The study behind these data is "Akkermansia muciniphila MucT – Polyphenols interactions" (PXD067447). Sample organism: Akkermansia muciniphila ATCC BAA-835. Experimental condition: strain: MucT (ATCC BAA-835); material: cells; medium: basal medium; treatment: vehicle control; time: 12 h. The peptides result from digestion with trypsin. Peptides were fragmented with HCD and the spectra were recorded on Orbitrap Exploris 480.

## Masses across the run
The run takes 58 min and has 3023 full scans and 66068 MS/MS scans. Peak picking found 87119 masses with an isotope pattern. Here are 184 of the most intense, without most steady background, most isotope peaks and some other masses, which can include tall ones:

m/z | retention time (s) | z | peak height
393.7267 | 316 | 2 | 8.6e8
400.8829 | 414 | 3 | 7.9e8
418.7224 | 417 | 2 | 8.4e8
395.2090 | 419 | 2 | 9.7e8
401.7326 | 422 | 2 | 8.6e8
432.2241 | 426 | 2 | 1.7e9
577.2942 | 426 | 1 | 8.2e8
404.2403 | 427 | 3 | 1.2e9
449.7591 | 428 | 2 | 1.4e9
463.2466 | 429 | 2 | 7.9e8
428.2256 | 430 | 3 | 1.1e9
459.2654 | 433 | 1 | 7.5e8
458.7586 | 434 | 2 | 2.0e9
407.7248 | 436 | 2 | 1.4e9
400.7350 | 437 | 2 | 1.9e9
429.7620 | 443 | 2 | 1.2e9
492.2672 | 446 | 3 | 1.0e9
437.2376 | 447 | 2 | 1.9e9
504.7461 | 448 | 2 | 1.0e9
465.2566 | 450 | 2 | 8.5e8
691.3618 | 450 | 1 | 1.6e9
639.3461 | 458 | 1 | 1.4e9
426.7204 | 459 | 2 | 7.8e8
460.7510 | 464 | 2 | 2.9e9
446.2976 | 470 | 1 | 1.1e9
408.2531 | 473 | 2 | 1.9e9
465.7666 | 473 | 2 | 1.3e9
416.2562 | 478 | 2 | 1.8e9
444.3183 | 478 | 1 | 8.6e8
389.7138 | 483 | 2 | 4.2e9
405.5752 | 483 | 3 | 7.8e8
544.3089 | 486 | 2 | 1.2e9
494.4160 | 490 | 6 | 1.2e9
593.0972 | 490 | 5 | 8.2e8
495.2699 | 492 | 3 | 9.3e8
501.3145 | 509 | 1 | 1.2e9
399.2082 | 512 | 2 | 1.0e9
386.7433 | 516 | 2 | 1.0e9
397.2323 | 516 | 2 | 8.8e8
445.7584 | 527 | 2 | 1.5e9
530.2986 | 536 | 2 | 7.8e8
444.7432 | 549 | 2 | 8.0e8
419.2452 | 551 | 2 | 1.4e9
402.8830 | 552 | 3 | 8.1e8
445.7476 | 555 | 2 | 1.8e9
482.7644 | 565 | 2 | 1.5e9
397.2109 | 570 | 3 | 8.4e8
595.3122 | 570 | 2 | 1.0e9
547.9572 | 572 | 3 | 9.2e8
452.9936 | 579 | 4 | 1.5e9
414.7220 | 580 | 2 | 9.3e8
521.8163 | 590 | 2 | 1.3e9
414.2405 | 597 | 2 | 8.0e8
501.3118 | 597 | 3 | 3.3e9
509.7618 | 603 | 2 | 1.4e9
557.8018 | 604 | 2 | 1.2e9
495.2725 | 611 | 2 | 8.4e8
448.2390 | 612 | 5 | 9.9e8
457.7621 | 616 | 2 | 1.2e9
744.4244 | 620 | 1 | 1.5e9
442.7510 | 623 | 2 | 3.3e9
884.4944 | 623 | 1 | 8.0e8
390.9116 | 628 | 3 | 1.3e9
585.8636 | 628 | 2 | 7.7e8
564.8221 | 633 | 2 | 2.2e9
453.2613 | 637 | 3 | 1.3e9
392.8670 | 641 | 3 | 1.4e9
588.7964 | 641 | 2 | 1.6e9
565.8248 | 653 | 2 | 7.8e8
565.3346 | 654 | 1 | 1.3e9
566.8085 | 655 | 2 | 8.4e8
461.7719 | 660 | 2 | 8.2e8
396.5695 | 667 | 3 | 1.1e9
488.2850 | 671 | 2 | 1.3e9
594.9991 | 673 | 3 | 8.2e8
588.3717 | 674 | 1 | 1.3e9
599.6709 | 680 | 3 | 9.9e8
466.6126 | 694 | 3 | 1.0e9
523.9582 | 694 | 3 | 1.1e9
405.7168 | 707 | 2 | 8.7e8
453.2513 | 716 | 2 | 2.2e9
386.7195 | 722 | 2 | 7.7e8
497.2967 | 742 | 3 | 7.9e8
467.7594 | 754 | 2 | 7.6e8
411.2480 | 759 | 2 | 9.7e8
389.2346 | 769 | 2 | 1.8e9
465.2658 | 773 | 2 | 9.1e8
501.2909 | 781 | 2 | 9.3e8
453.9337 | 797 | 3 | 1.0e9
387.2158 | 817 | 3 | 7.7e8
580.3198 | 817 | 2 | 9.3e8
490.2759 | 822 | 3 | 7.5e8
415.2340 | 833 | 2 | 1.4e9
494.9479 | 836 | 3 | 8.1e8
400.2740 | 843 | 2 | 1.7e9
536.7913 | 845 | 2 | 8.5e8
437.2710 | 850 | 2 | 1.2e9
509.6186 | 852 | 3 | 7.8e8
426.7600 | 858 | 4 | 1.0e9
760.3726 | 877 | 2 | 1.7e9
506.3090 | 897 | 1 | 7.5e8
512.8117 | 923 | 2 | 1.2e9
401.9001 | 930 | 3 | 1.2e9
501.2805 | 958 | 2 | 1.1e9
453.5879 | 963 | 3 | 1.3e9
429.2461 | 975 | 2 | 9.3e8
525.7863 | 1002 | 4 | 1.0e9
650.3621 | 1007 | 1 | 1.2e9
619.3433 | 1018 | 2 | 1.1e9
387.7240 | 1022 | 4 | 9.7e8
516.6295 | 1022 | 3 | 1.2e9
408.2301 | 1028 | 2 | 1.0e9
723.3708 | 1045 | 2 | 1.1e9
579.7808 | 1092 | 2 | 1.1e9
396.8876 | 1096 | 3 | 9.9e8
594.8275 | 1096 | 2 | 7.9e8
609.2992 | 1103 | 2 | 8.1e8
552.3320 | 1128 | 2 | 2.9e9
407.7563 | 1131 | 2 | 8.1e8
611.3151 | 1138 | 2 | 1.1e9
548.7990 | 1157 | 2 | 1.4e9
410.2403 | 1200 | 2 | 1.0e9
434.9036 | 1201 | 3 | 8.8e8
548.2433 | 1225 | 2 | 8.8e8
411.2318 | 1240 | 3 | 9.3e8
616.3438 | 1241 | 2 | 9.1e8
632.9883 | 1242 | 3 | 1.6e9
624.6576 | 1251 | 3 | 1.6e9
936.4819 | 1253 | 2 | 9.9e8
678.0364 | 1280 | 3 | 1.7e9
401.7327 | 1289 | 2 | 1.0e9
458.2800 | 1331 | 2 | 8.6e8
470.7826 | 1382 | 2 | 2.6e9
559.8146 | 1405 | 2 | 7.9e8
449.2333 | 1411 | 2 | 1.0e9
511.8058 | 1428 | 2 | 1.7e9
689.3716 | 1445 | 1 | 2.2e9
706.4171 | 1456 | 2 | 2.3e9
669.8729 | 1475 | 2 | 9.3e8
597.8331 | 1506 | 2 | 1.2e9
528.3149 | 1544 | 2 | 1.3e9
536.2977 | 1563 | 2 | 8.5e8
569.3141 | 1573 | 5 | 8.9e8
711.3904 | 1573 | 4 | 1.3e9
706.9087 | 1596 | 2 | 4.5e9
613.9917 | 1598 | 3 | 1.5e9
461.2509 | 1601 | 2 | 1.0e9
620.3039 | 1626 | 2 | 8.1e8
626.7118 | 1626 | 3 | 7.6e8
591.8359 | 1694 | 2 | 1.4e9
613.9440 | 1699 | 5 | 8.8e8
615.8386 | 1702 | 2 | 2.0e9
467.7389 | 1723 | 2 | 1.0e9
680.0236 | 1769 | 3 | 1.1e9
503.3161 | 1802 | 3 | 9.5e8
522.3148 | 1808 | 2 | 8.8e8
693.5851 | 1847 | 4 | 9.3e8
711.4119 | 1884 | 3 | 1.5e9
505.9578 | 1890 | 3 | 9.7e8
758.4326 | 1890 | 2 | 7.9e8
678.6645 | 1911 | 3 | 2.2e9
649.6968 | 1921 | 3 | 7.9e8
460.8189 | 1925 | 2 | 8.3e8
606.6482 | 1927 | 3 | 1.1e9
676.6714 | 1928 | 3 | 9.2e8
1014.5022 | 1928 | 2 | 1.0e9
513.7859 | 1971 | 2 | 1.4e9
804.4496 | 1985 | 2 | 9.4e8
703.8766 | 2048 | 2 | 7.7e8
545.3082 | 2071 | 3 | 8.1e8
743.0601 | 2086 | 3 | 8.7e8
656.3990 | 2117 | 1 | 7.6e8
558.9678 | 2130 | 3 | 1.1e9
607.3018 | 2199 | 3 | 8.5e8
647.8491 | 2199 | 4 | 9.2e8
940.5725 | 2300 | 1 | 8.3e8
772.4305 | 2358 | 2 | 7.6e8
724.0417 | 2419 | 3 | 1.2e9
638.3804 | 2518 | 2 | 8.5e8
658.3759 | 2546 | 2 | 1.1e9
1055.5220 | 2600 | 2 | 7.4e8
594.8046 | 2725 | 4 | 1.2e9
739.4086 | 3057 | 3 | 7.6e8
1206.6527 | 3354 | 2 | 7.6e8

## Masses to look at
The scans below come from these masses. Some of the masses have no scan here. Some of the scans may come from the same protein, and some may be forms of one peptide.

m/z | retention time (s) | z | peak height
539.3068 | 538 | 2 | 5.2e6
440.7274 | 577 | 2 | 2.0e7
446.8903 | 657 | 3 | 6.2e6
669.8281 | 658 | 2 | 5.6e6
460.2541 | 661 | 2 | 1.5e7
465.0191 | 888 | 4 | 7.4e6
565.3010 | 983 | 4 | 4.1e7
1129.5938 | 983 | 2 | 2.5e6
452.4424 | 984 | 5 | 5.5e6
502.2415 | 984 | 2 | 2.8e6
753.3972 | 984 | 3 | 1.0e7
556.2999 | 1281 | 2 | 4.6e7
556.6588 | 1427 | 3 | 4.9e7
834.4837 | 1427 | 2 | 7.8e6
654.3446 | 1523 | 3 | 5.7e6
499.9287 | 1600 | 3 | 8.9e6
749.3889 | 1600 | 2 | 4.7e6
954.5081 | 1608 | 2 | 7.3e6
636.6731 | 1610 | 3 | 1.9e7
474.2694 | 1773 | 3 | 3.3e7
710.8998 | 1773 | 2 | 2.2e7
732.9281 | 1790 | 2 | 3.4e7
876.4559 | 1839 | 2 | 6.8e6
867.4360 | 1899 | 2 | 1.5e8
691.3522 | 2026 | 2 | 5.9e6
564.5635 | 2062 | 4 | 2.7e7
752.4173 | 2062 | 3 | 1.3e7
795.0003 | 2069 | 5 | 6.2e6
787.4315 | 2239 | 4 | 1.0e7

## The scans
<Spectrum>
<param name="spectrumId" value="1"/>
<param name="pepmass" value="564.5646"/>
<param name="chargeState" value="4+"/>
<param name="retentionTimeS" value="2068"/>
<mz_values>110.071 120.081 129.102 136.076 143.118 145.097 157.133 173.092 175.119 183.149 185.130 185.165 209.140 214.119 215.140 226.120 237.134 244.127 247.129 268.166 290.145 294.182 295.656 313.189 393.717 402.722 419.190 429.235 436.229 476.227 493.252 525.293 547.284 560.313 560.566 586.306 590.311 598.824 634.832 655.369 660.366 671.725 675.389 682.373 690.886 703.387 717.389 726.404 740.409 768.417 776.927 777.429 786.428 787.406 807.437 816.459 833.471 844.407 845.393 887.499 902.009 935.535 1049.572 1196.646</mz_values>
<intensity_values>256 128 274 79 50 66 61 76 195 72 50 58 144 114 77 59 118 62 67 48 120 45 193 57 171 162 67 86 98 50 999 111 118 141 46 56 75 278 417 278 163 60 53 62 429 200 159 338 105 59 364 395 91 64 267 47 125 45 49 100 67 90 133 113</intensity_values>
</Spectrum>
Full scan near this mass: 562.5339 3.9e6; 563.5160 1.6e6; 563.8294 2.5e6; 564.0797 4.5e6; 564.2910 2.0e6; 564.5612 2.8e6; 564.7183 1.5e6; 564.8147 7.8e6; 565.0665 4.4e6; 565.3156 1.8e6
Fragment matches: y1+ at 175.12; y2+ at 290.15; y3+ at 419.19; y4+ at 547.28; y5+ at 660.37; y6+ at 807.44; y7+ at 935.54; y8+ at 1049.57; y8++ at 525.29; y9+ at 1196.65; y9++ at 598.82; y10++ at 655.37; y11++ at 690.89; y12++ at 726.40; y13++ at 776.93; y14++ at 833.47; b2+ at 237.13; b4+ at 436.23; b5+ at 493.25; b5++ at 247.13; b6+ at 590.31; b6++ at 295.66; b7+ at 703.39; b8++ at 402.72; y11-NH3++ at 682.37; y13-NH3++ at 768.42; b5-NH3+ at 476.23; b8-H2O+ at 786.43; b8-NH3+ at 787.41; b8-H2O++ at 393.72; b9-H2O++ at 429.24; a2+ at 209.14; parent-NH3++++ at 560.31; TA-CO internal at 145.10; AL-CO internal at 157.13; TA internal at 173.09; AL internal at 185.13; LT internal at 215.14; GPL internal at 268.17; immonium H at 110.07; immonium F at 120.08; parent-NH3++++ iso1 at 560.57; y13++ iso1 at 777.43
Peptide call: HVAQGPLTAALFNKFLKEDR
Reliability: high, 99%
Source protein: Protein kinase domain-containing protein (CXT95_01390, A0AAX0WPH5)

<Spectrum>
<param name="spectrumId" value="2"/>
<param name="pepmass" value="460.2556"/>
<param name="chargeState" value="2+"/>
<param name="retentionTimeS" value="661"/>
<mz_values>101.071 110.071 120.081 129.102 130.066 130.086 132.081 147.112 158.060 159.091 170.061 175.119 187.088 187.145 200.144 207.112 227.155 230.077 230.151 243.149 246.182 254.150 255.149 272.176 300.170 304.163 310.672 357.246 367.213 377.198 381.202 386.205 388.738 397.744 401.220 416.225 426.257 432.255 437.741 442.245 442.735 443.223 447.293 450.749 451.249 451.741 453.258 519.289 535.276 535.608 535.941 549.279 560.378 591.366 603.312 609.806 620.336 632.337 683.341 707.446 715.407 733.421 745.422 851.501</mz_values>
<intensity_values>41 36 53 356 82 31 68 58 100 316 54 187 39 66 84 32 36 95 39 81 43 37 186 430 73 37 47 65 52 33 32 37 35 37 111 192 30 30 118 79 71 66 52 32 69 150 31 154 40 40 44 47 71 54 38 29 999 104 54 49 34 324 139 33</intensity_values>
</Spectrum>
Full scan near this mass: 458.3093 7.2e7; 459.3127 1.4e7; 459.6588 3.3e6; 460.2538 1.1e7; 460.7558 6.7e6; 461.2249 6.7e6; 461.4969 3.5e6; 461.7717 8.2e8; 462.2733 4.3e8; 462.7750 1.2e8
Fragment matches: y1+ at 175.12; y2+ at 304.16; y3+ at 432.26; y4+ at 519.29; y5+ at 620.34; y5++ at 310.67; y6+ at 733.42; y6++ at 367.21; b2+ at 300.17; b3+ at 401.22; y5-NH3+ at 603.31; y6-H2O+ at 715.41; a2+ at 272.18; parent-H2O++ at 451.25; parent-NH3++ at 451.74; immonium W at 159.09
Peptide call: WLTSKER
Reliability: high, 99%
Source protein: Protein kinase domain-containing protein (CXT95_01390, A0AAX0WPH5)

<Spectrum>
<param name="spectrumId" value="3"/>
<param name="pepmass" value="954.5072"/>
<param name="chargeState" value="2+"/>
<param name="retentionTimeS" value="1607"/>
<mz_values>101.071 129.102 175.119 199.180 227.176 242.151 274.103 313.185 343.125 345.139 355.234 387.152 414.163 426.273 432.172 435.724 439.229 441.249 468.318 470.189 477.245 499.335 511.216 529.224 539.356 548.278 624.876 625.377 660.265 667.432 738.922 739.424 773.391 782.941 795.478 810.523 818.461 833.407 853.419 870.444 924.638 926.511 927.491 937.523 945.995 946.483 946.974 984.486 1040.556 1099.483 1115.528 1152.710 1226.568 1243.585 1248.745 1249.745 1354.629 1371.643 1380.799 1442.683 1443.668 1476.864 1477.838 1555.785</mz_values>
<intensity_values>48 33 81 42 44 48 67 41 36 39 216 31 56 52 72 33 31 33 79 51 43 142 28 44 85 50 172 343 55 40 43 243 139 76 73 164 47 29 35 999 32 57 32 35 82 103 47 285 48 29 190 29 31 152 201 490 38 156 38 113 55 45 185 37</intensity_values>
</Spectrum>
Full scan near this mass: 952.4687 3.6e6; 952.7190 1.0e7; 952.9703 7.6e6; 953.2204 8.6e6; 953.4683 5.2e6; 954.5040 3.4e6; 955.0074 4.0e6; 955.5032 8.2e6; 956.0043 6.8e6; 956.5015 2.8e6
Fragment matches: y1+ at 175.12; y4+ at 499.34; y7+ at 810.52; y12+ at 1248.75; y12++ at 624.88; y14++ at 738.92; b3+ at 274.10; b4+ at 345.14; b5+ at 432.17; b6+ at 529.22; b7+ at 660.27; b5-H2O+ at 414.16; b6-H2O+ at 511.22; parent-NH3++ at 946.00
Peptide call: ASDASPMPGGNLPTLPVKR
Reliability: fairly high, 90%
Source protein: Protein kinase domain-containing protein (CXT95_01390, A0AAX0WPH5)

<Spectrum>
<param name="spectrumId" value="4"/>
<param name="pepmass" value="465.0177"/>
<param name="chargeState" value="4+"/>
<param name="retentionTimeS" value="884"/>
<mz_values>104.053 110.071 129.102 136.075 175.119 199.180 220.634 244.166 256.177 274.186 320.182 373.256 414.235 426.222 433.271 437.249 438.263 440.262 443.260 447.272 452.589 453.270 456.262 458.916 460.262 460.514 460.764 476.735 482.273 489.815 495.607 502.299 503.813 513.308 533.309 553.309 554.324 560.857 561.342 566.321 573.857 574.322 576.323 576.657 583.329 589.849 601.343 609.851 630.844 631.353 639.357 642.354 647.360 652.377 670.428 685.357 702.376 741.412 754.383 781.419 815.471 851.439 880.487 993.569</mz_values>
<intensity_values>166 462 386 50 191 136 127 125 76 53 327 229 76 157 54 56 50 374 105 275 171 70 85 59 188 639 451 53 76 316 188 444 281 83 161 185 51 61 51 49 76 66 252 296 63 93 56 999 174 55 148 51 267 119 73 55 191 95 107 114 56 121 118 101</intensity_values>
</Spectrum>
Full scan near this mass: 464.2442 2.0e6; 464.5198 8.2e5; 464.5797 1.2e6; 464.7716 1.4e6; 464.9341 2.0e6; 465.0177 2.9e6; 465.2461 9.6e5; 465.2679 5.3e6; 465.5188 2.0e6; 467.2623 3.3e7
Fragment matches: y1+ at 175.12; y2+ at 274.19; y3+ at 373.26; y4+ at 502.30; y5+ at 639.36; y5++ at 320.18; y6+ at 754.38; y7+ at 851.44; y7++ at 426.22; b2+ at 256.18; b8++ at 447.27; b9++ at 503.81; b11++ at 609.85; b12+++ at 452.59; b13+++ at 495.61; b8-H2O++ at 438.26; b11-NH3++ at 601.34; parent-H2O++++ at 460.51; parent-NH3++++ at 460.76; immonium H at 110.07
Peptide call: RVVRPTPSIPDHEVVR
Reliability: high, 99%
Source protein: Protein kinase domain-containing protein (CXT95_01390, A0AAX0WPH5)

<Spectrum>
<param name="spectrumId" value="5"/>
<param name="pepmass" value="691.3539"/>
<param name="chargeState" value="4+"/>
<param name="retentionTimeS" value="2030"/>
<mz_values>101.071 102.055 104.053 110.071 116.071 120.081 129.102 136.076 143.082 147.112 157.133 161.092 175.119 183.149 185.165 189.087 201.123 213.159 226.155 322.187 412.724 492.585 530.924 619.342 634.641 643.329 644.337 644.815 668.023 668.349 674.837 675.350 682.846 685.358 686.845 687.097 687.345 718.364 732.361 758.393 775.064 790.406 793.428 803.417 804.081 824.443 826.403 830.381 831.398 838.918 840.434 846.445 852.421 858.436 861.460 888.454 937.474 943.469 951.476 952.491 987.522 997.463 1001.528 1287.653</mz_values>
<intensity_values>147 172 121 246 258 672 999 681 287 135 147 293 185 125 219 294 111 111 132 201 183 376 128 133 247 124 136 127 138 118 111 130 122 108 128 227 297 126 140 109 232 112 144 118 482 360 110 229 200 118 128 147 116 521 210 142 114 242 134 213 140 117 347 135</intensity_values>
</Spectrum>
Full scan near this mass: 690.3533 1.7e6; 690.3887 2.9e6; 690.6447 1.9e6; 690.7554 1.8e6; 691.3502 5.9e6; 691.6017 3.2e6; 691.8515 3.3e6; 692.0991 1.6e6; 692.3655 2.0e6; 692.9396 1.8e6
Fragment matches: y1+ at 175.12; y2+ at 322.19; y11++ at 674.84; y12++ at 732.36; y14++ at 838.92; b8+ at 888.45; b9+ at 987.52; b18+++ at 643.33; y14-NH3++ at 830.38; a2+ at 157.13; parent-H2O++++ at 686.85; parent-NH3++++ at 687.10; immonium E at 102.06; immonium H at 110.07; immonium F at 120.08; immonium Y at 136.08; parent-NH3++++ iso1 at 687.35
Peptide call: ALFLDRDGVVNVDGGYVHRIEDFR
Reliability: fairly high, 90%

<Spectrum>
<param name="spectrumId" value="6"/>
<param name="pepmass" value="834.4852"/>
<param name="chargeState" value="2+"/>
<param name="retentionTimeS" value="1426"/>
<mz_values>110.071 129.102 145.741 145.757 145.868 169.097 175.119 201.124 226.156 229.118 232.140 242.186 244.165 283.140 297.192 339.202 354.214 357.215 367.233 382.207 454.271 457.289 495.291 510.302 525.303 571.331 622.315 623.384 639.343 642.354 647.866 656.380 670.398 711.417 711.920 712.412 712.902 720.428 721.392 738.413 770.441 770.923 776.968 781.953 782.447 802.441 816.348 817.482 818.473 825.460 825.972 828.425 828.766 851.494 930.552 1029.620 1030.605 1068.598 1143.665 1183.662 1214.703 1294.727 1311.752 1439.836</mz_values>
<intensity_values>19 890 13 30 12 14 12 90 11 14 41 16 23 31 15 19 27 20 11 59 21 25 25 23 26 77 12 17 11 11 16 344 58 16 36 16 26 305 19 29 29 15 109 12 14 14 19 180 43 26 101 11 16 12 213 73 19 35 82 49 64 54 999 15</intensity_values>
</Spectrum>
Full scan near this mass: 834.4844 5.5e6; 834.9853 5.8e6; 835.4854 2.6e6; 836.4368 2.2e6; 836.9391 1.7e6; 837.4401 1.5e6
Fragment matches: y2+ at 244.17; y4+ at 457.29; y5+ at 571.33; y6+ at 670.40; y8+ at 930.55; y9+ at 1029.62; y10+ at 1143.67; y11+ at 1214.70; y12+ at 1311.75; y12++ at 656.38; y13+ at 1439.84; y13++ at 720.43; y14++ at 776.97; b2+ at 229.12; b3+ at 357.22; b4+ at 454.27; b5+ at 525.30; b6+ at 639.34; b7+ at 738.41; b8+ at 851.49; b13++ at 712.90; y1-H2O+ at 129.10; y2-H2O+ at 226.16; y12-NH3+ at 1294.73; y12-NH3++ at 647.87; y13-NH3++ at 711.92; b3-H2O+ at 339.20; b6-NH3+ at 622.32; b7-NH3+ at 721.39; a2+ at 201.12; parent-NH3++ at 825.97; PA internal at 169.10; IK internal at 242.19; PAN internal at 283.14; KPA internal at 297.19; PANV internal at 382.21; PANVI internal at 495.29
Peptide call: DIKPANVIFVNGRPK
Reliability: high, 99%
Source protein: Protein kinase domain-containing protein (CXT95_01390, A0AAX0WPH5)

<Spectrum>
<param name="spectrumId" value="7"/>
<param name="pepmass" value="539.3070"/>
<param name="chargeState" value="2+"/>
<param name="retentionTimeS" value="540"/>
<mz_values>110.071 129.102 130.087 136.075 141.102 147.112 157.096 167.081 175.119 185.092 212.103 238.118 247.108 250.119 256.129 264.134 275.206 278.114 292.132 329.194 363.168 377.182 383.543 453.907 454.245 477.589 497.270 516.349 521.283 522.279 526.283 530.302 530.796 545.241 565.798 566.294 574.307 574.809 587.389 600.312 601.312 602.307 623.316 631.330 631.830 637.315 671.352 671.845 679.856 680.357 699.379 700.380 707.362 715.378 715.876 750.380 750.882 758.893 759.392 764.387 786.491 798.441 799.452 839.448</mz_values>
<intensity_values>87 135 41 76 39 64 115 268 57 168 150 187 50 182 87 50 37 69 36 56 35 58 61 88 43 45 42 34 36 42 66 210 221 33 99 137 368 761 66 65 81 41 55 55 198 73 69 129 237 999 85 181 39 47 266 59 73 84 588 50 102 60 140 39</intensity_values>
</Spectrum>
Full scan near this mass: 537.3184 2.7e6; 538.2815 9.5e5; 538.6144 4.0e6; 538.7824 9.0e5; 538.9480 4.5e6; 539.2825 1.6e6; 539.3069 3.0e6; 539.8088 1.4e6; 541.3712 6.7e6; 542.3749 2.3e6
Fragment matches: y1+ at 147.11; y2+ at 275.21; y4+ at 516.35; y5+ at 587.39; y7+ at 786.49; b2+ at 292.13; b3+ at 363.17; y1-H2O+ at 129.10; y1-NH3+ at 130.09; b5-NH3+ at 545.24; a2+ at 264.13; parent-H2O++ at 530.30; parent-NH3++ at 530.80; immonium Y at 136.08
Peptide call: QYAQALQKK
Reliability: fairly high, 90%
Source protein: UvrB/UvrC protein (Amuc_0605, B2UPG5)

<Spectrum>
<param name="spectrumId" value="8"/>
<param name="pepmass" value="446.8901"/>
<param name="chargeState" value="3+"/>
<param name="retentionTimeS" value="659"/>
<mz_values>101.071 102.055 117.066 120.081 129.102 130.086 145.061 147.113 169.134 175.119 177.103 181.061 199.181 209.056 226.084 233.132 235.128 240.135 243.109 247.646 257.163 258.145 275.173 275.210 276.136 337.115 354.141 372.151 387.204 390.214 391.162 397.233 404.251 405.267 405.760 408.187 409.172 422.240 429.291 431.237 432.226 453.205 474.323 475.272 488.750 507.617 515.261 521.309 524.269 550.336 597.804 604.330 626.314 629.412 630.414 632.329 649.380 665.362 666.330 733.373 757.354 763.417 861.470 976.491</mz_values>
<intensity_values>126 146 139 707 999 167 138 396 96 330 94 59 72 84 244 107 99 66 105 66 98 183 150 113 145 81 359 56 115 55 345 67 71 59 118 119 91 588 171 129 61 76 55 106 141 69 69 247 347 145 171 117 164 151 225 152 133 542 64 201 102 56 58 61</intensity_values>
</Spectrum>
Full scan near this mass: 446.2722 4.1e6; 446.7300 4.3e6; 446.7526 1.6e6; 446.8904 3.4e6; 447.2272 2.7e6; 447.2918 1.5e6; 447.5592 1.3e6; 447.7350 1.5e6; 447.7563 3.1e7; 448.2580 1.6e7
Fragment matches: y1+ at 147.11; y4+ at 404.25; y6+ at 604.33; y7+ at 733.37; y8+ at 861.47; y8++ at 431.24; y9+ at 976.49; y9++ at 488.75; y10++ at 524.27; y11++ at 597.80; y12++ at 626.31; b2+ at 145.06; y1-H2O+ at 129.10; y1-NH3+ at 130.09; y10-H2O++ at 515.26; a2+ at 117.07; GTV-H2O internal at 240.14; GTV internal at 258.15; GFA internal at 276.14; GFAD internal at 391.16; immonium E at 102.06; immonium F at 120.08
Peptide call: SGFADKEEAGTVK
Reliability: high, 99%
Source protein: Protein kinase domain-containing protein (CXT95_01390, A0AAX0WPH5)

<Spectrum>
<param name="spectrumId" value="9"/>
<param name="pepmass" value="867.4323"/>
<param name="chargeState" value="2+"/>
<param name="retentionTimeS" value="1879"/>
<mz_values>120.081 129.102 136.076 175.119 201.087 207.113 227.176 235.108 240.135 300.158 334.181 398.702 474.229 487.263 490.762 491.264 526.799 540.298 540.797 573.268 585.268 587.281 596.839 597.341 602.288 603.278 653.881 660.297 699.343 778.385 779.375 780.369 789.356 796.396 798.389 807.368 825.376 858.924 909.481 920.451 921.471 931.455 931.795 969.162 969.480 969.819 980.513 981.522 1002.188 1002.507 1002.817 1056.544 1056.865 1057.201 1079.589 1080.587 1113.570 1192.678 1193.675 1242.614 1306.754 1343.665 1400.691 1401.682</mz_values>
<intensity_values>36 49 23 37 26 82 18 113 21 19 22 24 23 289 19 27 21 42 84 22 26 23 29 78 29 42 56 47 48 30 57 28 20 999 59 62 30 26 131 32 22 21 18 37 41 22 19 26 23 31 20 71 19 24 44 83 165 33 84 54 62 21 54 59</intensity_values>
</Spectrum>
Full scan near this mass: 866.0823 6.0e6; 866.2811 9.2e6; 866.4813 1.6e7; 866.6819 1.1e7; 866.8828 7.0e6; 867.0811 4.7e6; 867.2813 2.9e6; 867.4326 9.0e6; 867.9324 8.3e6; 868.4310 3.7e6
Fragment matches: y1+ at 175.12; y5+ at 487.26; y6+ at 602.29; y7+ at 699.34; y8+ at 796.40; y8++ at 398.70; y9+ at 909.48; y10+ at 1056.54; y11+ at 1113.57; y12+ at 1242.61; y13+ at 1343.67; y14+ at 1400.69; b2+ at 235.11; b3+ at 334.18; b8+ at 825.38; b14+ at 1401.68; y6-NH3+ at 585.27; y8-H2O+ at 778.39; y8-NH3+ at 779.38; b6-H2O+ at 603.28; b7-H2O+ at 660.30; b8-H2O+ at 807.37; b9-H2O+ at 920.45; a2+ at 207.11; parent-NH3++ at 858.92; immonium F at 120.08
Peptide call: SFVGTEGFIPPDGPGTR
Reliability: high, 99%
Source protein: Protein kinase domain-containing protein (CXT95_01390, A0AAX0WPH5)

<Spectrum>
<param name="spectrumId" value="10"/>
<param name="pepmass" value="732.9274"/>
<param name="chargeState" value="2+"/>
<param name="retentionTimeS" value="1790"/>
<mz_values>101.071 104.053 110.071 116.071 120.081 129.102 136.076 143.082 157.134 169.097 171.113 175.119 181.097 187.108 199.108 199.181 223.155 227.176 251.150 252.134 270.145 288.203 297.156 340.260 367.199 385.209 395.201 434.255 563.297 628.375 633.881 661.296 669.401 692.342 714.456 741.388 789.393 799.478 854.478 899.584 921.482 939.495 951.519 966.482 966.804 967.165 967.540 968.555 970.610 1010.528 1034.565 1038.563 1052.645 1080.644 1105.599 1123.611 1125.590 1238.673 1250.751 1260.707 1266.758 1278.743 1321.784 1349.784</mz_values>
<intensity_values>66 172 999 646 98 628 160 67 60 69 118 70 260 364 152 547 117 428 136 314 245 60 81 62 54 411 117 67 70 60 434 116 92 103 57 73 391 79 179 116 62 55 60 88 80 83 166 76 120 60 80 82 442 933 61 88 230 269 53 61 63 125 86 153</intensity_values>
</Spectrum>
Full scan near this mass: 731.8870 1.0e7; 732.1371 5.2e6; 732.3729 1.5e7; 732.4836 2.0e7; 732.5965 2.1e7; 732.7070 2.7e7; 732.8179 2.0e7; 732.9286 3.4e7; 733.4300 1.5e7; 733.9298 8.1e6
Fragment matches: y1+ at 116.07; y2+ at 187.11; y4+ at 385.21; y9+ at 951.52; y10+ at 1038.56; y11+ at 1125.59; y11++ at 563.30; y12+ at 1238.67; b2+ at 227.18; b3+ at 340.26; b10+ at 1080.64; b12+ at 1278.74; b13+ at 1349.78; y2-H2O+ at 169.10; y3-H2O+ at 270.15; y4-H2O+ at 367.20; a2+ at 199.18; a10+ at 1052.65; a12+ at 1250.75; a13+ at 1321.78; PT-CO internal at 171.11; PT-H2O internal at 181.10; PT internal at 199.11
Peptide call: LILSSERPAIPTAP
Reliability: high, 99%
Source protein: Protein kinase domain-containing protein (CXT95_01390, A0AAX0WPH5)

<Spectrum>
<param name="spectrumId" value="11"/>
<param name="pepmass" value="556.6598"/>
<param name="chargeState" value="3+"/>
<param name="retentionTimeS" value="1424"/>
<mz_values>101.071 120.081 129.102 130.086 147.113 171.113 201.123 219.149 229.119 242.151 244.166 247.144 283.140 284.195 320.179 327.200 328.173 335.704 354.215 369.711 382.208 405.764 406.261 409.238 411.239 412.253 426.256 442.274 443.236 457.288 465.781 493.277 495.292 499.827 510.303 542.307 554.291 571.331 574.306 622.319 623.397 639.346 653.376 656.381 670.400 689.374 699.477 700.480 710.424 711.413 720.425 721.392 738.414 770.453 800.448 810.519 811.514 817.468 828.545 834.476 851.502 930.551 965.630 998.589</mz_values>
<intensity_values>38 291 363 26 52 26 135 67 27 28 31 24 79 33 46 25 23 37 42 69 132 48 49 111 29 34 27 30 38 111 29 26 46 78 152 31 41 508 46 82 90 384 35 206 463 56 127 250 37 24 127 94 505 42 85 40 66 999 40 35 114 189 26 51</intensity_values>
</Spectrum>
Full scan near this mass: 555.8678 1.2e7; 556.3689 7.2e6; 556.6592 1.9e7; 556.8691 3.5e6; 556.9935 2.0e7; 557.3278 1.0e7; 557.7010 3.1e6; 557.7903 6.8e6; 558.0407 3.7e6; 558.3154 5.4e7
Same neutral mass as scan 6, at another charge and at about the same time. Shared peaks include scan 6's b8+, y2+, y4+, y5+, y6+, y8+, y12++ and y13++.
Fragment matches: y1+ at 147.11; y2+ at 244.17; y4+ at 457.29; y5+ at 571.33; y6+ at 670.40; y6++ at 335.70; y7+ at 817.47; y7++ at 409.24; y8+ at 930.55; y8++ at 465.78; y12++ at 656.38; y13++ at 720.43; b2+ at 229.12; b6+ at 639.35; b6++ at 320.18; b7+ at 738.41; b7++ at 369.71; b8+ at 851.50; b8++ at 426.26; y1-H2O+ at 129.10; y1-NH3+ at 130.09; y6-NH3+ at 653.38; y7-NH3+ at 800.45; b6-NH3+ at 622.32; b7-NH3+ at 721.39; b8-NH3+ at 834.48; a2+ at 201.12; a7+ at 710.42; FV-CO internal at 219.15; FV internal at 247.14; PAN internal at 283.14; NVI internal at 327.20; NGR internal at 328.17; PANV internal at 382.21; PANVI internal at 495.29; immonium F at 120.08
Peptide call: DIKPANVIFVNGRPK
Reliability: high, 99%
Source protein: Protein kinase domain-containing protein (CXT95_01390, A0AAX0WPH5)

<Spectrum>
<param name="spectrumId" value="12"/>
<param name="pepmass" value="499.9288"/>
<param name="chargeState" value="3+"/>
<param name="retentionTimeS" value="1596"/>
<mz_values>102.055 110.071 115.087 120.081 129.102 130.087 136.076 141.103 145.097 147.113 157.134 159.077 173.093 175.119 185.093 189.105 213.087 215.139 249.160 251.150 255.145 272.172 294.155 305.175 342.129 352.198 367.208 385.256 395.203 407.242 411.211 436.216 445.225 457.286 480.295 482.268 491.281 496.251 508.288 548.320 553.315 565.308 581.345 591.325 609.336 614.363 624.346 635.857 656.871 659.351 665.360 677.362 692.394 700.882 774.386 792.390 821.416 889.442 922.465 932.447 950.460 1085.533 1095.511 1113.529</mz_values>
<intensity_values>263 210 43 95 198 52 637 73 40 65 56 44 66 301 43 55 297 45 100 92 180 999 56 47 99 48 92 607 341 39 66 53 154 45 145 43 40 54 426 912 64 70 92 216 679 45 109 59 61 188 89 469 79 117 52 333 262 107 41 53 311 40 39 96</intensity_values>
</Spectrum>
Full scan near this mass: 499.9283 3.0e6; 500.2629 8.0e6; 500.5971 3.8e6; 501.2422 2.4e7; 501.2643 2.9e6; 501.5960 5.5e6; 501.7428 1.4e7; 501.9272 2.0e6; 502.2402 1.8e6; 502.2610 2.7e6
Fragment matches: y1+ at 175.12; y2+ at 272.17; y3+ at 385.26; y4+ at 548.32; y5+ at 677.36; y6+ at 792.39; y7+ at 889.44; y7++ at 445.23; b2+ at 159.08; b4+ at 395.20; b5+ at 508.29; b6+ at 609.34; b6++ at 305.18; b8+ at 821.42; b8++ at 411.21; b9+ at 950.46; b10+ at 1113.53; y2-NH3+ at 255.15; y5-H2O+ at 659.35; y6-H2O+ at 774.39; y7-H2O++ at 436.22; b6-H2O+ at 591.33; b9-H2O+ at 932.45; b10-H2O+ at 1095.51; a4+ at 367.21; a5+ at 480.30; a6+ at 581.35; a9+ at 922.47; a10+ at 1085.53; PD-CO internal at 185.09; PD internal at 213.09; IT internal at 215.14; HI internal at 251.15; GVH internal at 294.16; PDE internal at 342.13; HIT internal at 352.20; GVHI internal at 407.24; immonium E at 102.06; immonium H at 110.07; immonium Y at 136.08
Peptide call: TGVHITPDEYIPR
Reliability: high, 99%
Source protein: Protein kinase domain-containing protein (CXT95_01390, A0AAX0WPH5)

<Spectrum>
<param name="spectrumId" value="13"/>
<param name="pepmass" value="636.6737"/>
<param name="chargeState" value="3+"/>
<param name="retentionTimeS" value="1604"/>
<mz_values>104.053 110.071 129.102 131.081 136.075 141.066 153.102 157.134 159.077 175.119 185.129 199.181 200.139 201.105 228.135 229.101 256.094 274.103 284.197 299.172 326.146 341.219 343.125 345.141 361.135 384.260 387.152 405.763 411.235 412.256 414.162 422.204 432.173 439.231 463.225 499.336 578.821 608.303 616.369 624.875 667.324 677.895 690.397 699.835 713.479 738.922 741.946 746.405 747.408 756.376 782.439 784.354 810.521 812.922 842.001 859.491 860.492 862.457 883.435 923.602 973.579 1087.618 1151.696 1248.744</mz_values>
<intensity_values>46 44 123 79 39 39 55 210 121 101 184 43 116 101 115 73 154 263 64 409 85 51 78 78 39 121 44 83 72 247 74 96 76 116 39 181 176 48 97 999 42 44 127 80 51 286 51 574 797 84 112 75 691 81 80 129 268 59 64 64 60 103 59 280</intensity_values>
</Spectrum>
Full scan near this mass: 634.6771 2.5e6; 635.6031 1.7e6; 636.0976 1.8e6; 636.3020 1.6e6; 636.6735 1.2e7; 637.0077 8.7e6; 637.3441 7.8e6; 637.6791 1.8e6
The same neutral mass as scan 3, in a different charge state and at about the same time. Shared peaks include scan 3's b4+, b5+, y1+, y4+, y7+, y12+, y12++ and y14++.
Fragment matches: y1+ at 175.12; y4+ at 499.34; y7+ at 810.52; y7++ at 405.76; y8+ at 923.60; y11+ at 1151.70; y12+ at 1248.74; y12++ at 624.88; y13++ at 690.40; y14++ at 738.92; y15++ at 782.44; b2+ at 159.08; b3+ at 274.10; b4+ at 345.14; b5+ at 432.17; b2-H2O+ at 141.07; b3-H2O+ at 256.09; b5-H2O+ at 414.16; a2+ at 131.08; NL-CO internal at 200.14; PM-CO internal at 201.11; NL internal at 228.14; PM internal at 229.10; PGGN internal at 326.15; SDAS internal at 361.14; PGGNL internal at 439.23; immonium M at 104.05
Peptide call: ASDASPMPGGNLPTLPVKR
Reliability: high, 99%
Source protein: Protein kinase domain-containing protein (CXT95_01390, A0AAX0WPH5)

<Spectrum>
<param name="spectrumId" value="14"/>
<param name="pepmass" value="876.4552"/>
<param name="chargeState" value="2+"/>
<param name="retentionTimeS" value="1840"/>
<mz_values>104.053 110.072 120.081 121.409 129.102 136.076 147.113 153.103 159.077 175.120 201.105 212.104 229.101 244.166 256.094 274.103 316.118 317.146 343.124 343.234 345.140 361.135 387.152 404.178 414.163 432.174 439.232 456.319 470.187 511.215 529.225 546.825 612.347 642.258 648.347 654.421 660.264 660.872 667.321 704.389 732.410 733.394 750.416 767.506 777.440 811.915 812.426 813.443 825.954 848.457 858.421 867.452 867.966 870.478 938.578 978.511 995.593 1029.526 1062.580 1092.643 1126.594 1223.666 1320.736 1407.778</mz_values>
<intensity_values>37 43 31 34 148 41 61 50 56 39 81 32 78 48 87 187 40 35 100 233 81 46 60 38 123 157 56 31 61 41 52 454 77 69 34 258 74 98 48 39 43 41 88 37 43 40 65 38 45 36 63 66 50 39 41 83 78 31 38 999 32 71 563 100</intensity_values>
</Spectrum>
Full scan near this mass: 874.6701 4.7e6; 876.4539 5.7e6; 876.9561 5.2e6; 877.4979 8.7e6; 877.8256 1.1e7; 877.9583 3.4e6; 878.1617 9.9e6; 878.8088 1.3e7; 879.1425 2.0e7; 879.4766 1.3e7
Compared with scan 13, the neutral mass is about 156.10 Da lighter. Recurring here: that scan's b2+, b3+, b4+ and b5+. Moved by the same mass: scan 13's y4+ to 343.23 (y3+ here), y7+ to 654.42 (y6+ here), y8+ to 767.51 (y7+ here), y11+ to 995.59 (y10+ here), y12+ to 1092.64 (y11+ here).
Fragment matches: y1+ at 147.11; y3+ at 343.23; y4+ at 456.32; y6+ at 654.42; y7+ at 767.51; y9+ at 938.58; y10+ at 995.59; y11+ at 1092.64; y11++ at 546.83; y12++ at 612.35; y13+ at 1320.74; y13++ at 660.87; y14+ at 1407.78; y14++ at 704.39; b2+ at 159.08; b3+ at 274.10; b4+ at 345.14; b5+ at 432.17; b6+ at 529.23; b7+ at 660.26; y1-H2O+ at 129.10; b3-H2O+ at 256.09; b5-H2O+ at 414.16; b6-H2O+ at 511.22; b7-H2O+ at 642.26; a4+ at 317.15; a5+ at 404.18; parent-H2O++ at 867.45; PM-CO internal at 201.11; PGG internal at 212.10; PM internal at 229.10; SDAS internal at 361.14; PGGNL internal at 439.23; immonium M at 104.05
Peptide call: ASDASPMPGGNLPTLPVK
Reliability: high, 99%
Source protein: Protein kinase domain-containing protein (CXT95_01390, A0AAX0WPH5)

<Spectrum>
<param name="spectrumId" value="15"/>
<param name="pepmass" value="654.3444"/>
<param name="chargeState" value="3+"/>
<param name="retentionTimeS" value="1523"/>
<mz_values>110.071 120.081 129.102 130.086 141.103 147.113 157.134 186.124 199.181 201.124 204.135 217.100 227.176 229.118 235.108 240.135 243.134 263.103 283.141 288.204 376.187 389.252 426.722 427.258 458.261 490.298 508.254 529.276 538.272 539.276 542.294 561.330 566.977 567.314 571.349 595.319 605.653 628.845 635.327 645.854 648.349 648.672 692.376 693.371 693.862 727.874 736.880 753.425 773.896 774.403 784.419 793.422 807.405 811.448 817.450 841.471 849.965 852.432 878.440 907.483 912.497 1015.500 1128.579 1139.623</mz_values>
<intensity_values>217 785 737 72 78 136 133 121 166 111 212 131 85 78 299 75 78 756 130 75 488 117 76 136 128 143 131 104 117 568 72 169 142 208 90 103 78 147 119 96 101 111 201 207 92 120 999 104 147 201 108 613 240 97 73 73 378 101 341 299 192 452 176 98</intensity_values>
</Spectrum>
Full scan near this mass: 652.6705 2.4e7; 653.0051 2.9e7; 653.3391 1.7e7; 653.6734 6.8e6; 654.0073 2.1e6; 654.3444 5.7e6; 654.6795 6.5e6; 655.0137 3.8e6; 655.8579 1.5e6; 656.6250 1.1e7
Fragment matches: y1+ at 147.11; y2+ at 204.14; y4+ at 389.25; y5+ at 490.30; y6+ at 561.33; y7+ at 692.38; y8+ at 807.41; y9+ at 878.44; y10+ at 1015.50; y10++ at 508.25; y11+ at 1128.58; y12++ at 628.85; y13++ at 693.37; y14++ at 736.88; y15++ at 793.42; y16++ at 849.97; y16+++ at 566.98; y17++ at 907.48; b2+ at 263.10; b3+ at 376.19; b9++ at 542.29; b11++ at 635.33; y1-H2O+ at 129.10; y1-NH3+ at 130.09; y2-H2O+ at 186.12; y14-H2O++ at 727.87; y15-H2O++ at 784.42; a2+ at 235.11; parent-NH3+++ at 648.67; LL-CO internal at 199.18; LS internal at 201.12; LL internal at 227.18; DL internal at 229.12; LSEK internal at 458.26; immonium H at 110.07; immonium F at 120.08; y16+++ iso1 at 567.31
Peptide call: FDLLSEKIHADMATGKGK
Reliability: high, 99%
Source protein: UvrB/UvrC protein (Amuc_0605, B2UPG5)

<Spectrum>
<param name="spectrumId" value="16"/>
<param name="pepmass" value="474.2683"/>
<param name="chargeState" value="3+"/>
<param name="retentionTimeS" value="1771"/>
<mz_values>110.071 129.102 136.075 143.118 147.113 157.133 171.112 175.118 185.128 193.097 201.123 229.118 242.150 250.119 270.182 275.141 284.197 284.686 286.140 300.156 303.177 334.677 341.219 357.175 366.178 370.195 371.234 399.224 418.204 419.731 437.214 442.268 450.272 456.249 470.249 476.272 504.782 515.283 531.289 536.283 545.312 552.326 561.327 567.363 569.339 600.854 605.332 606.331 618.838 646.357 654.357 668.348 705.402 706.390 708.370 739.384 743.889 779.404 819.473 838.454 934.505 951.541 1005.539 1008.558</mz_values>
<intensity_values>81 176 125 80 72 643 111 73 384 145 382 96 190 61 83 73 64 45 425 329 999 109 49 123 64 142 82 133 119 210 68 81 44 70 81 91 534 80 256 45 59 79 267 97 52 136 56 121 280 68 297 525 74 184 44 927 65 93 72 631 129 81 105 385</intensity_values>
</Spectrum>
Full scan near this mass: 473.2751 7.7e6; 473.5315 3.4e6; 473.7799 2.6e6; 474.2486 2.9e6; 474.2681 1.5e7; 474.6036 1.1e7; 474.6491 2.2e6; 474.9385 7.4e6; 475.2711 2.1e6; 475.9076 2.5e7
Fragment matches: y1+ at 175.12; y2+ at 303.18; y3+ at 418.20; y4+ at 531.29; y5+ at 668.35; y5++ at 334.68; y6+ at 739.38; y6++ at 370.20; y7+ at 838.45; y7++ at 419.73; y8+ at 951.54; y8++ at 476.27; y9+ at 1008.56; y9++ at 504.78; y10++ at 561.33; y11++ at 618.84; y12++ at 654.36; b2+ at 185.13; b3+ at 300.16; y8-NH3+ at 934.51; y10-H2O++ at 552.33; a2+ at 157.13; IG-CO internal at 143.12; IG internal at 171.11; DI-CO internal at 201.12; DI internal at 229.12; GLV internal at 270.18; IGL internal at 284.20; DIG internal at 286.14; GLVA internal at 341.22; LDQ internal at 357.18; HLD internal at 366.18; DIGL internal at 399.22; AHLD internal at 437.21; immonium H at 110.07
Peptide call: LADIGLVAHLDQR
Reliability: high, 99%
Source protein: Protein kinase domain-containing protein (CXT95_01390, A0AAX0WPH5)

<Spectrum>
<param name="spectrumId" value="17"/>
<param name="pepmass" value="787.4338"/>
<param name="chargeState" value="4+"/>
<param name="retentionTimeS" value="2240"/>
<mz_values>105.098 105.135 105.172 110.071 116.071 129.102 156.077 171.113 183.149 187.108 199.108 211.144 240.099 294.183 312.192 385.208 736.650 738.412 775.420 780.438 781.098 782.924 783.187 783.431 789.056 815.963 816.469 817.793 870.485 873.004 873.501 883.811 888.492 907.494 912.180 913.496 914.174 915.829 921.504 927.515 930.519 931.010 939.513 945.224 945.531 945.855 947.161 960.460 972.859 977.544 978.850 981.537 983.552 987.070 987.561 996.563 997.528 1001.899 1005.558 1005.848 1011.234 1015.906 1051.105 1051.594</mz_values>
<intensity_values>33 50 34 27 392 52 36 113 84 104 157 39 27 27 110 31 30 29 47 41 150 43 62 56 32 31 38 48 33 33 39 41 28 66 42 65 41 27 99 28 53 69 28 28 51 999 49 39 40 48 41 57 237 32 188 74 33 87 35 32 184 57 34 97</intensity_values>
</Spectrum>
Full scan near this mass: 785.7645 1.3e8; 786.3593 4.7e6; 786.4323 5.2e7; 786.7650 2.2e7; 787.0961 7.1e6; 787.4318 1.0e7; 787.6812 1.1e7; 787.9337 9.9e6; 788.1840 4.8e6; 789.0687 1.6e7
Against scan 10, this peptide measures about 1681.87 Da heavier. Recurring here: that scan's y1+, y2+ and y4+.
Fragment matches: y1+ at 116.07; y2+ at 187.11; y4+ at 385.21; y24+++ at 870.49; y25+++ at 913.50; y26+++ at 945.86; y27+++ at 983.55; y28+++ at 1015.91; b2+ at 199.11; b3+ at 312.19; b24+++ at 883.81; b25+++ at 921.50; b28+++ at 1011.23; y19-NH3++ at 996.56; b3-H2O+ at 294.18; a2+ at 171.11; parent-H2O++++ at 782.92; parent-NH3++++ at 783.19; PL-CO internal at 183.15; PL internal at 211.14; parent-NH3++++ iso1 at 783.43
Peptide call: TPLPENTRDNALGFRLILSSERPAIPTAP
Reliability: fairly high, 90%
Source protein: Protein kinase domain-containing protein (CXT95_01390, A0AAX0WPH5)

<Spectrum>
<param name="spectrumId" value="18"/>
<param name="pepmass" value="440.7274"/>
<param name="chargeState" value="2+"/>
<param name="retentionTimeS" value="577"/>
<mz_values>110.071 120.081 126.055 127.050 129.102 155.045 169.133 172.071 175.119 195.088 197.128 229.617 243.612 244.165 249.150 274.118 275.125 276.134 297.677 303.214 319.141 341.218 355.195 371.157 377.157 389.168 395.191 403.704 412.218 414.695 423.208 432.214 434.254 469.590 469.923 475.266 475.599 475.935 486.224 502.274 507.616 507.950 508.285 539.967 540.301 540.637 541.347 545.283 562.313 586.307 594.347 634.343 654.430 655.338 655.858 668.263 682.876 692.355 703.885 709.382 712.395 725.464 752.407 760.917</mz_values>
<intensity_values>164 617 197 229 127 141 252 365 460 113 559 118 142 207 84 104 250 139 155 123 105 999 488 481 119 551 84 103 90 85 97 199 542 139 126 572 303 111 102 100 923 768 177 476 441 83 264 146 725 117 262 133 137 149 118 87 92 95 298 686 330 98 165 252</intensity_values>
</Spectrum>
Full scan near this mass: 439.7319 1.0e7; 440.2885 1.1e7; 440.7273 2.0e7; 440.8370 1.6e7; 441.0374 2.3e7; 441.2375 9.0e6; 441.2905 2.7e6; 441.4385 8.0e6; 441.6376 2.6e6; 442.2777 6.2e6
Fragment matches: y1+ at 175.12; y2+ at 303.21; y3+ at 434.25; y4+ at 562.31; y5+ at 709.38; y5++ at 355.20; y6++ at 412.22; b2+ at 172.07; b3+ at 319.14; y4-NH3+ at 545.28; y5-NH3+ at 692.36; y6-NH3++ at 403.70; b2-NH3+ at 155.05; parent-NH3++ at 432.21; immonium F at 120.08
Peptide call: GNFQMKR
Reliability: high, 99%
Source protein: Protein kinase domain-containing protein (CXT95_01390, A0AAX0WPH5)
Probably mixed in: RTVIALAPHGKR/3 at m/z 440.27, with b5+ at 541.35; y5+ at 594.35; b6+ at 654.43; b7+ at 725.46

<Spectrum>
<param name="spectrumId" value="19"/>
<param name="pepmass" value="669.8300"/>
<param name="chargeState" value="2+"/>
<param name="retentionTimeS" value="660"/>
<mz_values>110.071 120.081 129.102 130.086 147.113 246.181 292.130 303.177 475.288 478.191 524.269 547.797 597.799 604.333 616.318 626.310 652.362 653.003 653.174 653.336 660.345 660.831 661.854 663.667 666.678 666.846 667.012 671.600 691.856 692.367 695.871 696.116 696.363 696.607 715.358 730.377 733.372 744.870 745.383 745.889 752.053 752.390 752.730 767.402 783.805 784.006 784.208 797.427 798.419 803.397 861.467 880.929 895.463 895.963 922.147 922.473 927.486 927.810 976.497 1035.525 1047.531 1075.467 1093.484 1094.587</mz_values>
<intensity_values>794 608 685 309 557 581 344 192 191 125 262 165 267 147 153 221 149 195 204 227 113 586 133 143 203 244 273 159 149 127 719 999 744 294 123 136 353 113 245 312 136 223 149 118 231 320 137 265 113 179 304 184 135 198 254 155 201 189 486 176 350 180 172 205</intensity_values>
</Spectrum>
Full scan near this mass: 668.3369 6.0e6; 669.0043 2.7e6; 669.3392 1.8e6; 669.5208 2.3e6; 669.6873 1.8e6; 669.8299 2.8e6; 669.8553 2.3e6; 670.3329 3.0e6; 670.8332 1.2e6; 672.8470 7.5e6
Same neutral mass as scan 8, at another charge and at about the same time. The peaks in common include scan 8's y1+, y6+, y7+, y8+, y9+, y10++, y11++ and y12++.
Fragment matches: y1+ at 147.11; y2+ at 246.18; y5+ at 475.29; y6+ at 604.33; y7+ at 733.37; y8+ at 861.47; y9+ at 976.50; y10+ at 1047.53; y10++ at 524.27; y11++ at 597.80; y12++ at 626.31; b3+ at 292.13; b5+ at 478.19; b11+ at 1093.48; y1-H2O+ at 129.10; y1-NH3+ at 130.09; y7-H2O+ at 715.36; b11-H2O+ at 1075.47; parent-H2O++ at 660.83; immonium F at 120.08
Peptide call: SGFADKEEAGTVK
Reliability: high, 99%
Source protein: Protein kinase domain-containing protein (CXT95_01390, A0AAX0WPH5)

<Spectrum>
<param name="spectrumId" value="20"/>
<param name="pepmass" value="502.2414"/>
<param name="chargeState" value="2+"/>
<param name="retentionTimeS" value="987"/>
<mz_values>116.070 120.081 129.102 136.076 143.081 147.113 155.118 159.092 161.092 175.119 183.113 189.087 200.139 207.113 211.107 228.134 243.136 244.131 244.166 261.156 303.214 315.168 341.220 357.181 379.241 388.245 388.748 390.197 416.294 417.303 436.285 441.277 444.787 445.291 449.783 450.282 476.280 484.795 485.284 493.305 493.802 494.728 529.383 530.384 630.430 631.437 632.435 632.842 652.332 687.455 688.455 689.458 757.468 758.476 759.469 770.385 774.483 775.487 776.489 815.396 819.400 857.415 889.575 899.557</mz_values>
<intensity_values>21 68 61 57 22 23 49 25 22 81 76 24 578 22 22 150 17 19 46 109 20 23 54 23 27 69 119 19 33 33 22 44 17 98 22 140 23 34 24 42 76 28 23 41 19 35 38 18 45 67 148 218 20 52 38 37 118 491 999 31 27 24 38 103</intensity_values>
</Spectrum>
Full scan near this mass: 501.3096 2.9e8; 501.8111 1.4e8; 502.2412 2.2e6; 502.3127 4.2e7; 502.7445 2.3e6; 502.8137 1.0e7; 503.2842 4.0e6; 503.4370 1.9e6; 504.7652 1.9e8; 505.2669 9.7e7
Fragment matches: y1+ at 147.11; y2+ at 244.17; y6+ at 652.33; y7+ at 815.40; b2+ at 189.09; y1-H2O+ at 129.10; a2+ at 161.09; immonium F at 120.08; immonium Y at 136.08
Peptide call: STYSSSFPK
Reliability: fairly high, 90%
Source protein: UvrB/UvrC protein (Amuc_0605, B2UPG5)
Probably mixed in: NLSGTILKR/2 at m/z 501.31, with y1+ at 175.12; b2+ at 228.13; y2+ at 303.21; b3+ at 315.17; y4+ at 529.38; y5+ at 630.43; y6+ at 687.46; y7+ at 774.48

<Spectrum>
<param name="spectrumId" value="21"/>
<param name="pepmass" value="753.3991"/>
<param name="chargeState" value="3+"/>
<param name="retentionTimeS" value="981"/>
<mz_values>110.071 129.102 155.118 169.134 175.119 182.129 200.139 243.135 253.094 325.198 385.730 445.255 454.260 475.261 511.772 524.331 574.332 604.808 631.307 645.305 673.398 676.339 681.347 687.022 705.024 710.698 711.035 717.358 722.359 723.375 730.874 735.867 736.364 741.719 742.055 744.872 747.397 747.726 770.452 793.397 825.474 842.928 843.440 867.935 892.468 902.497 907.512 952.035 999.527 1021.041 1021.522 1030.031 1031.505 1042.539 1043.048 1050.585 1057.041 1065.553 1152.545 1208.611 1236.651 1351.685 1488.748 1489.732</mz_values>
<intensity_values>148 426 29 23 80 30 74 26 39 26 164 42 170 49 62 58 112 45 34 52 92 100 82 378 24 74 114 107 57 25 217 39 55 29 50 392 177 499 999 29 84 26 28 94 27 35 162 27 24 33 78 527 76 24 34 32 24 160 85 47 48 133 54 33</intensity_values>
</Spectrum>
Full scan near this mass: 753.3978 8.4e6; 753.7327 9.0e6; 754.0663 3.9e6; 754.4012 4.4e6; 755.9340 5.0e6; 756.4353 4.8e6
Fragment matches: y1+ at 175.12; y4+ at 475.26; y5+ at 574.33; y6+ at 673.40; y7+ at 770.45; y7++ at 385.73; y8+ at 907.51; y8++ at 454.26; y9++ at 511.77; y11+ at 1208.61; y11++ at 604.81; y13++ at 717.36; y16++ at 867.94; y19++ at 1030.03; y19+++ at 687.02; y20++ at 1065.55; y20+++ at 710.70; b2+ at 200.14; b5+ at 524.33; b8+ at 825.47; b10+ at 1050.59; b12+ at 1236.65; b13+ at 1351.69; b13++ at 676.34; b14+ at 1488.75; b14++ at 744.87; b15++ at 793.40; b16++ at 842.93; b17++ at 892.47; b20++ at 1042.54; y8-H2O++ at 445.26; y19-NH3++ at 1021.52; y20-NH3++ at 1057.04; b2-H2O+ at 182.13; b14-H2O++ at 735.87; b14-NH3++ at 736.36; parent-H2O+++ at 747.40; parent-NH3+++ at 747.73; DH internal at 253.09; PAR internal at 325.20; immonium H at 110.07; y20+++ iso1 at 711.04; b20++ iso1 at 1043.05
Peptide call: KAPARPGFPQGEDHPVVNVSR
Reliability: high, 99%
Source protein: Protein kinase domain-containing protein (CXT95_01390, A0AAX0WPH5)

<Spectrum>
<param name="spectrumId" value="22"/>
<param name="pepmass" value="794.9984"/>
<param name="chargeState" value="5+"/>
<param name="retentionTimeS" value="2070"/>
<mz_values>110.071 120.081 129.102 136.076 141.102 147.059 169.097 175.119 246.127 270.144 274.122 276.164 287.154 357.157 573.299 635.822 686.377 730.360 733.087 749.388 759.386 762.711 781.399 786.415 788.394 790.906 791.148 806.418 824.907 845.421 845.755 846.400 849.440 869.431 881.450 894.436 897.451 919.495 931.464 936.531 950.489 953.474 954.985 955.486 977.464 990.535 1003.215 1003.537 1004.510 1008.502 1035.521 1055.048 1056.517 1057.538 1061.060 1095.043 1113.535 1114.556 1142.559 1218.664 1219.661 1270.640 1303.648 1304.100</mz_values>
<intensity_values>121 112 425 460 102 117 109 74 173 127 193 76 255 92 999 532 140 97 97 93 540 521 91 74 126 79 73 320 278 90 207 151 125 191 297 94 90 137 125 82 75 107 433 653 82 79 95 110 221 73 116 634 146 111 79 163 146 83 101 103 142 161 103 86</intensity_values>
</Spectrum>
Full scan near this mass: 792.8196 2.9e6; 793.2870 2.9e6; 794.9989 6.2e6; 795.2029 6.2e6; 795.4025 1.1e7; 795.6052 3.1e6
Fragment matches: y1+ at 175.12; y2+ at 276.16; y5+ at 573.30; y5++ at 287.15; y6+ at 686.38; y7+ at 849.44; y8+ at 950.49; b21++ at 1055.05; y14-H2O++ at 781.40; b18-NH3++ at 881.45; b22-NH3++ at 1095.04; immonium H at 110.07; immonium Y at 136.08
Peptide call: GGSTLALGGVLKEYHPPTDSQPWKDTEGVTYLPAETR
Reliability: very low, 30%
Other possibilities: GGSTLALGGVLKEYHPPTDSQPWKDTEGVTYIPAETR, very low, 30%; other, low, 40%
The sequence fits with Ile and with Leu.
Source protein: Protein kinase domain-containing protein (CXT95_01390, A0AAX0WPH5), if the peptide is right

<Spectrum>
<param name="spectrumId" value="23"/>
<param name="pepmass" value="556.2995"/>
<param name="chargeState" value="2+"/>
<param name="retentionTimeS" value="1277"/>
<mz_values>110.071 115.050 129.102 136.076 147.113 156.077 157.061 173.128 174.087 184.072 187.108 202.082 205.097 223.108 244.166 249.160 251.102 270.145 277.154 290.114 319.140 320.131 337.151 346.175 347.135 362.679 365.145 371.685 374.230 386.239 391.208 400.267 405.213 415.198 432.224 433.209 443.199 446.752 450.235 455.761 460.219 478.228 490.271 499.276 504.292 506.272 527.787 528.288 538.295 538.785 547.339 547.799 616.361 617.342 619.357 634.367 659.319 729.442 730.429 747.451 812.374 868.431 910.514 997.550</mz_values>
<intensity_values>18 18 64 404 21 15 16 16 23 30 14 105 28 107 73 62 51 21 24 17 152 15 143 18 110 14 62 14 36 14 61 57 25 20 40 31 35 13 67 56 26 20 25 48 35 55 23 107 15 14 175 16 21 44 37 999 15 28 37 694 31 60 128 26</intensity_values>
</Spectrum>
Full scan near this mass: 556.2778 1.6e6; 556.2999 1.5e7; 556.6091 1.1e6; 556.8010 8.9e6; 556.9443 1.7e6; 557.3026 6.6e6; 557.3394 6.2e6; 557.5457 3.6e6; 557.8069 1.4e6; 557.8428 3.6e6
Fragment matches: y1+ at 147.11; y2+ at 244.17; y3+ at 400.27; y4+ at 547.34; y5+ at 634.37; y6+ at 747.45; y6++ at 374.23; y7+ at 910.51; y7++ at 455.76; y8+ at 997.55; y8++ at 499.28; y9++ at 527.79; b2+ at 115.05; b3+ at 202.08; b4+ at 365.15; b5+ at 478.23; b8+ at 868.43; y1-H2O+ at 129.10; y5-H2O+ at 616.36; y5-NH3+ at 617.34; y6-H2O+ at 729.44; y6-NH3+ at 730.43; y7-H2O++ at 446.75; y8-H2O++ at 490.27; b3-H2O+ at 184.07; b4-H2O+ at 347.14; b5-H2O+ at 460.22; a3+ at 174.09; a4+ at 337.15; a5+ at 450.24; SY-CO internal at 223.11; YL-CO internal at 249.16; SY internal at 251.10; YL internal at 277.15; SFR internal at 391.21; LSFR internal at 504.29; immonium Y at 136.08
Peptide call: GGSYLSFRPK
Reliability: high, 99%
Source protein: Protein kinase domain-containing protein (CXT95_01390, A0AAX0WPH5)

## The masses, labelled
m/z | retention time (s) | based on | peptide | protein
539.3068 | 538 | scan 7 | QYAQALQKK | UvrB/UvrC protein (B2UPG5)
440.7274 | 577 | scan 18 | GNFQMKR | Protein kinase domain-containing protein (A0AAX0WPH5)
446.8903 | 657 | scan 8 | SGFADKEEAGTVK | Protein kinase domain-containing protein (A0AAX0WPH5)
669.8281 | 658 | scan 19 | SGFADKEEAGTVK | Protein kinase domain-containing protein (A0AAX0WPH5)
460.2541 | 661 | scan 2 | WLTSKER | Protein kinase domain-containing protein (A0AAX0WPH5)
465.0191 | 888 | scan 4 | RVVRPTPSIPDHEVVR | Protein kinase domain-containing protein (A0AAX0WPH5)
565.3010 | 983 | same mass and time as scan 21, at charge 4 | KAPARPGFPQGEDHPVVNVSR | Protein kinase domain-containing protein (A0AAX0WPH5)
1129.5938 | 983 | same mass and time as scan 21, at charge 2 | KAPARPGFPQGEDHPVVNVSR | Protein kinase domain-containing protein (A0AAX0WPH5)
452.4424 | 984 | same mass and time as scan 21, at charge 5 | KAPARPGFPQGEDHPVVNVSR | Protein kinase domain-containing protein (A0AAX0WPH5)
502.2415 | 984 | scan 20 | STYSSSFPK | UvrB/UvrC protein (B2UPG5)
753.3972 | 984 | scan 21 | KAPARPGFPQGEDHPVVNVSR | Protein kinase domain-containing protein (A0AAX0WPH5)
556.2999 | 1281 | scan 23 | GGSYLSFRPK | Protein kinase domain-containing protein (A0AAX0WPH5)
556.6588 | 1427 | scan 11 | DIKPANVIFVNGRPK | Protein kinase domain-containing protein (A0AAX0WPH5)
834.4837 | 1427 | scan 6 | DIKPANVIFVNGRPK | Protein kinase domain-containing protein (A0AAX0WPH5)
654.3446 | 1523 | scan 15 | FDLLSEKIHADMATGKGK | UvrB/UvrC protein (B2UPG5)
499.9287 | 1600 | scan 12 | TGVHITPDEYIPR | Protein kinase domain-containing protein (A0AAX0WPH5)
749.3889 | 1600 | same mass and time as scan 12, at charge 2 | TGVHITPDEYIPR | Protein kinase domain-containing protein (A0AAX0WPH5)
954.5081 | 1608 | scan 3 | ASDASPMPGGNLPTLPVKR | Protein kinase domain-containing protein (A0AAX0WPH5)
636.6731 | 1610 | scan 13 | ASDASPMPGGNLPTLPVKR | Protein kinase domain-containing protein (A0AAX0WPH5)
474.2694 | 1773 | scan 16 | LADIGLVAHLDQR | Protein kinase domain-containing protein (A0AAX0WPH5)
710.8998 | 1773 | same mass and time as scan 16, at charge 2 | LADIGLVAHLDQR | Protein kinase domain-containing protein (A0AAX0WPH5)
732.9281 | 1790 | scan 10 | LILSSERPAIPTAP | Protein kinase domain-containing protein (A0AAX0WPH5)
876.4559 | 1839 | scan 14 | ASDASPMPGGNLPTLPVK | Protein kinase domain-containing protein (A0AAX0WPH5)
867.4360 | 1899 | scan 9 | SFVGTEGFIPPDGPGTR | Protein kinase domain-containing protein (A0AAX0WPH5)
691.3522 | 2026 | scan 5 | ALFLDRDGVVNVDGGYVHRIEDFR | -
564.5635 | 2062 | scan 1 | HVAQGPLTAALFNKFLKEDR | Protein kinase domain-containing protein (A0AAX0WPH5)
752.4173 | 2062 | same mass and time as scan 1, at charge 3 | HVAQGPLTAALFNKFLKEDR | Protein kinase domain-containing protein (A0AAX0WPH5)
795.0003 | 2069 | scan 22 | GGSTLALGGVLKEYHPPTDSQPWKDTEGVTYLPAETR (only a guess) | Protein kinase domain-containing protein (A0AAX0WPH5), if the peptide is right
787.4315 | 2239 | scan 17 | TPLPENTRDNALGFRLILSSERPAIPTAP | Protein kinase domain-containing protein (A0AAX0WPH5)

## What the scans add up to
- Scans 1, 2, 3, 4, 6, 8, 9, 10, 11, 12, 13, 14, 16, 17, 18, 19, 21 and 23: 15 peptides of Protein kinase domain-containing protein (CXT95_01390, A0AAX0WPH5). These scans cover residues 2-35, 120-132, 174-218, 408-420, 458-477, 480-486, 668-688, 697-703, 834-843 and 851-879 of its 879 residues. Scan 22 may belong here too.
- Scans 7, 15 and 20: 3 peptides of UvrB/UvrC protein (Amuc_0605, B2UPG5). These scans cover residues 161-187 and 191-199 of its 313 residues.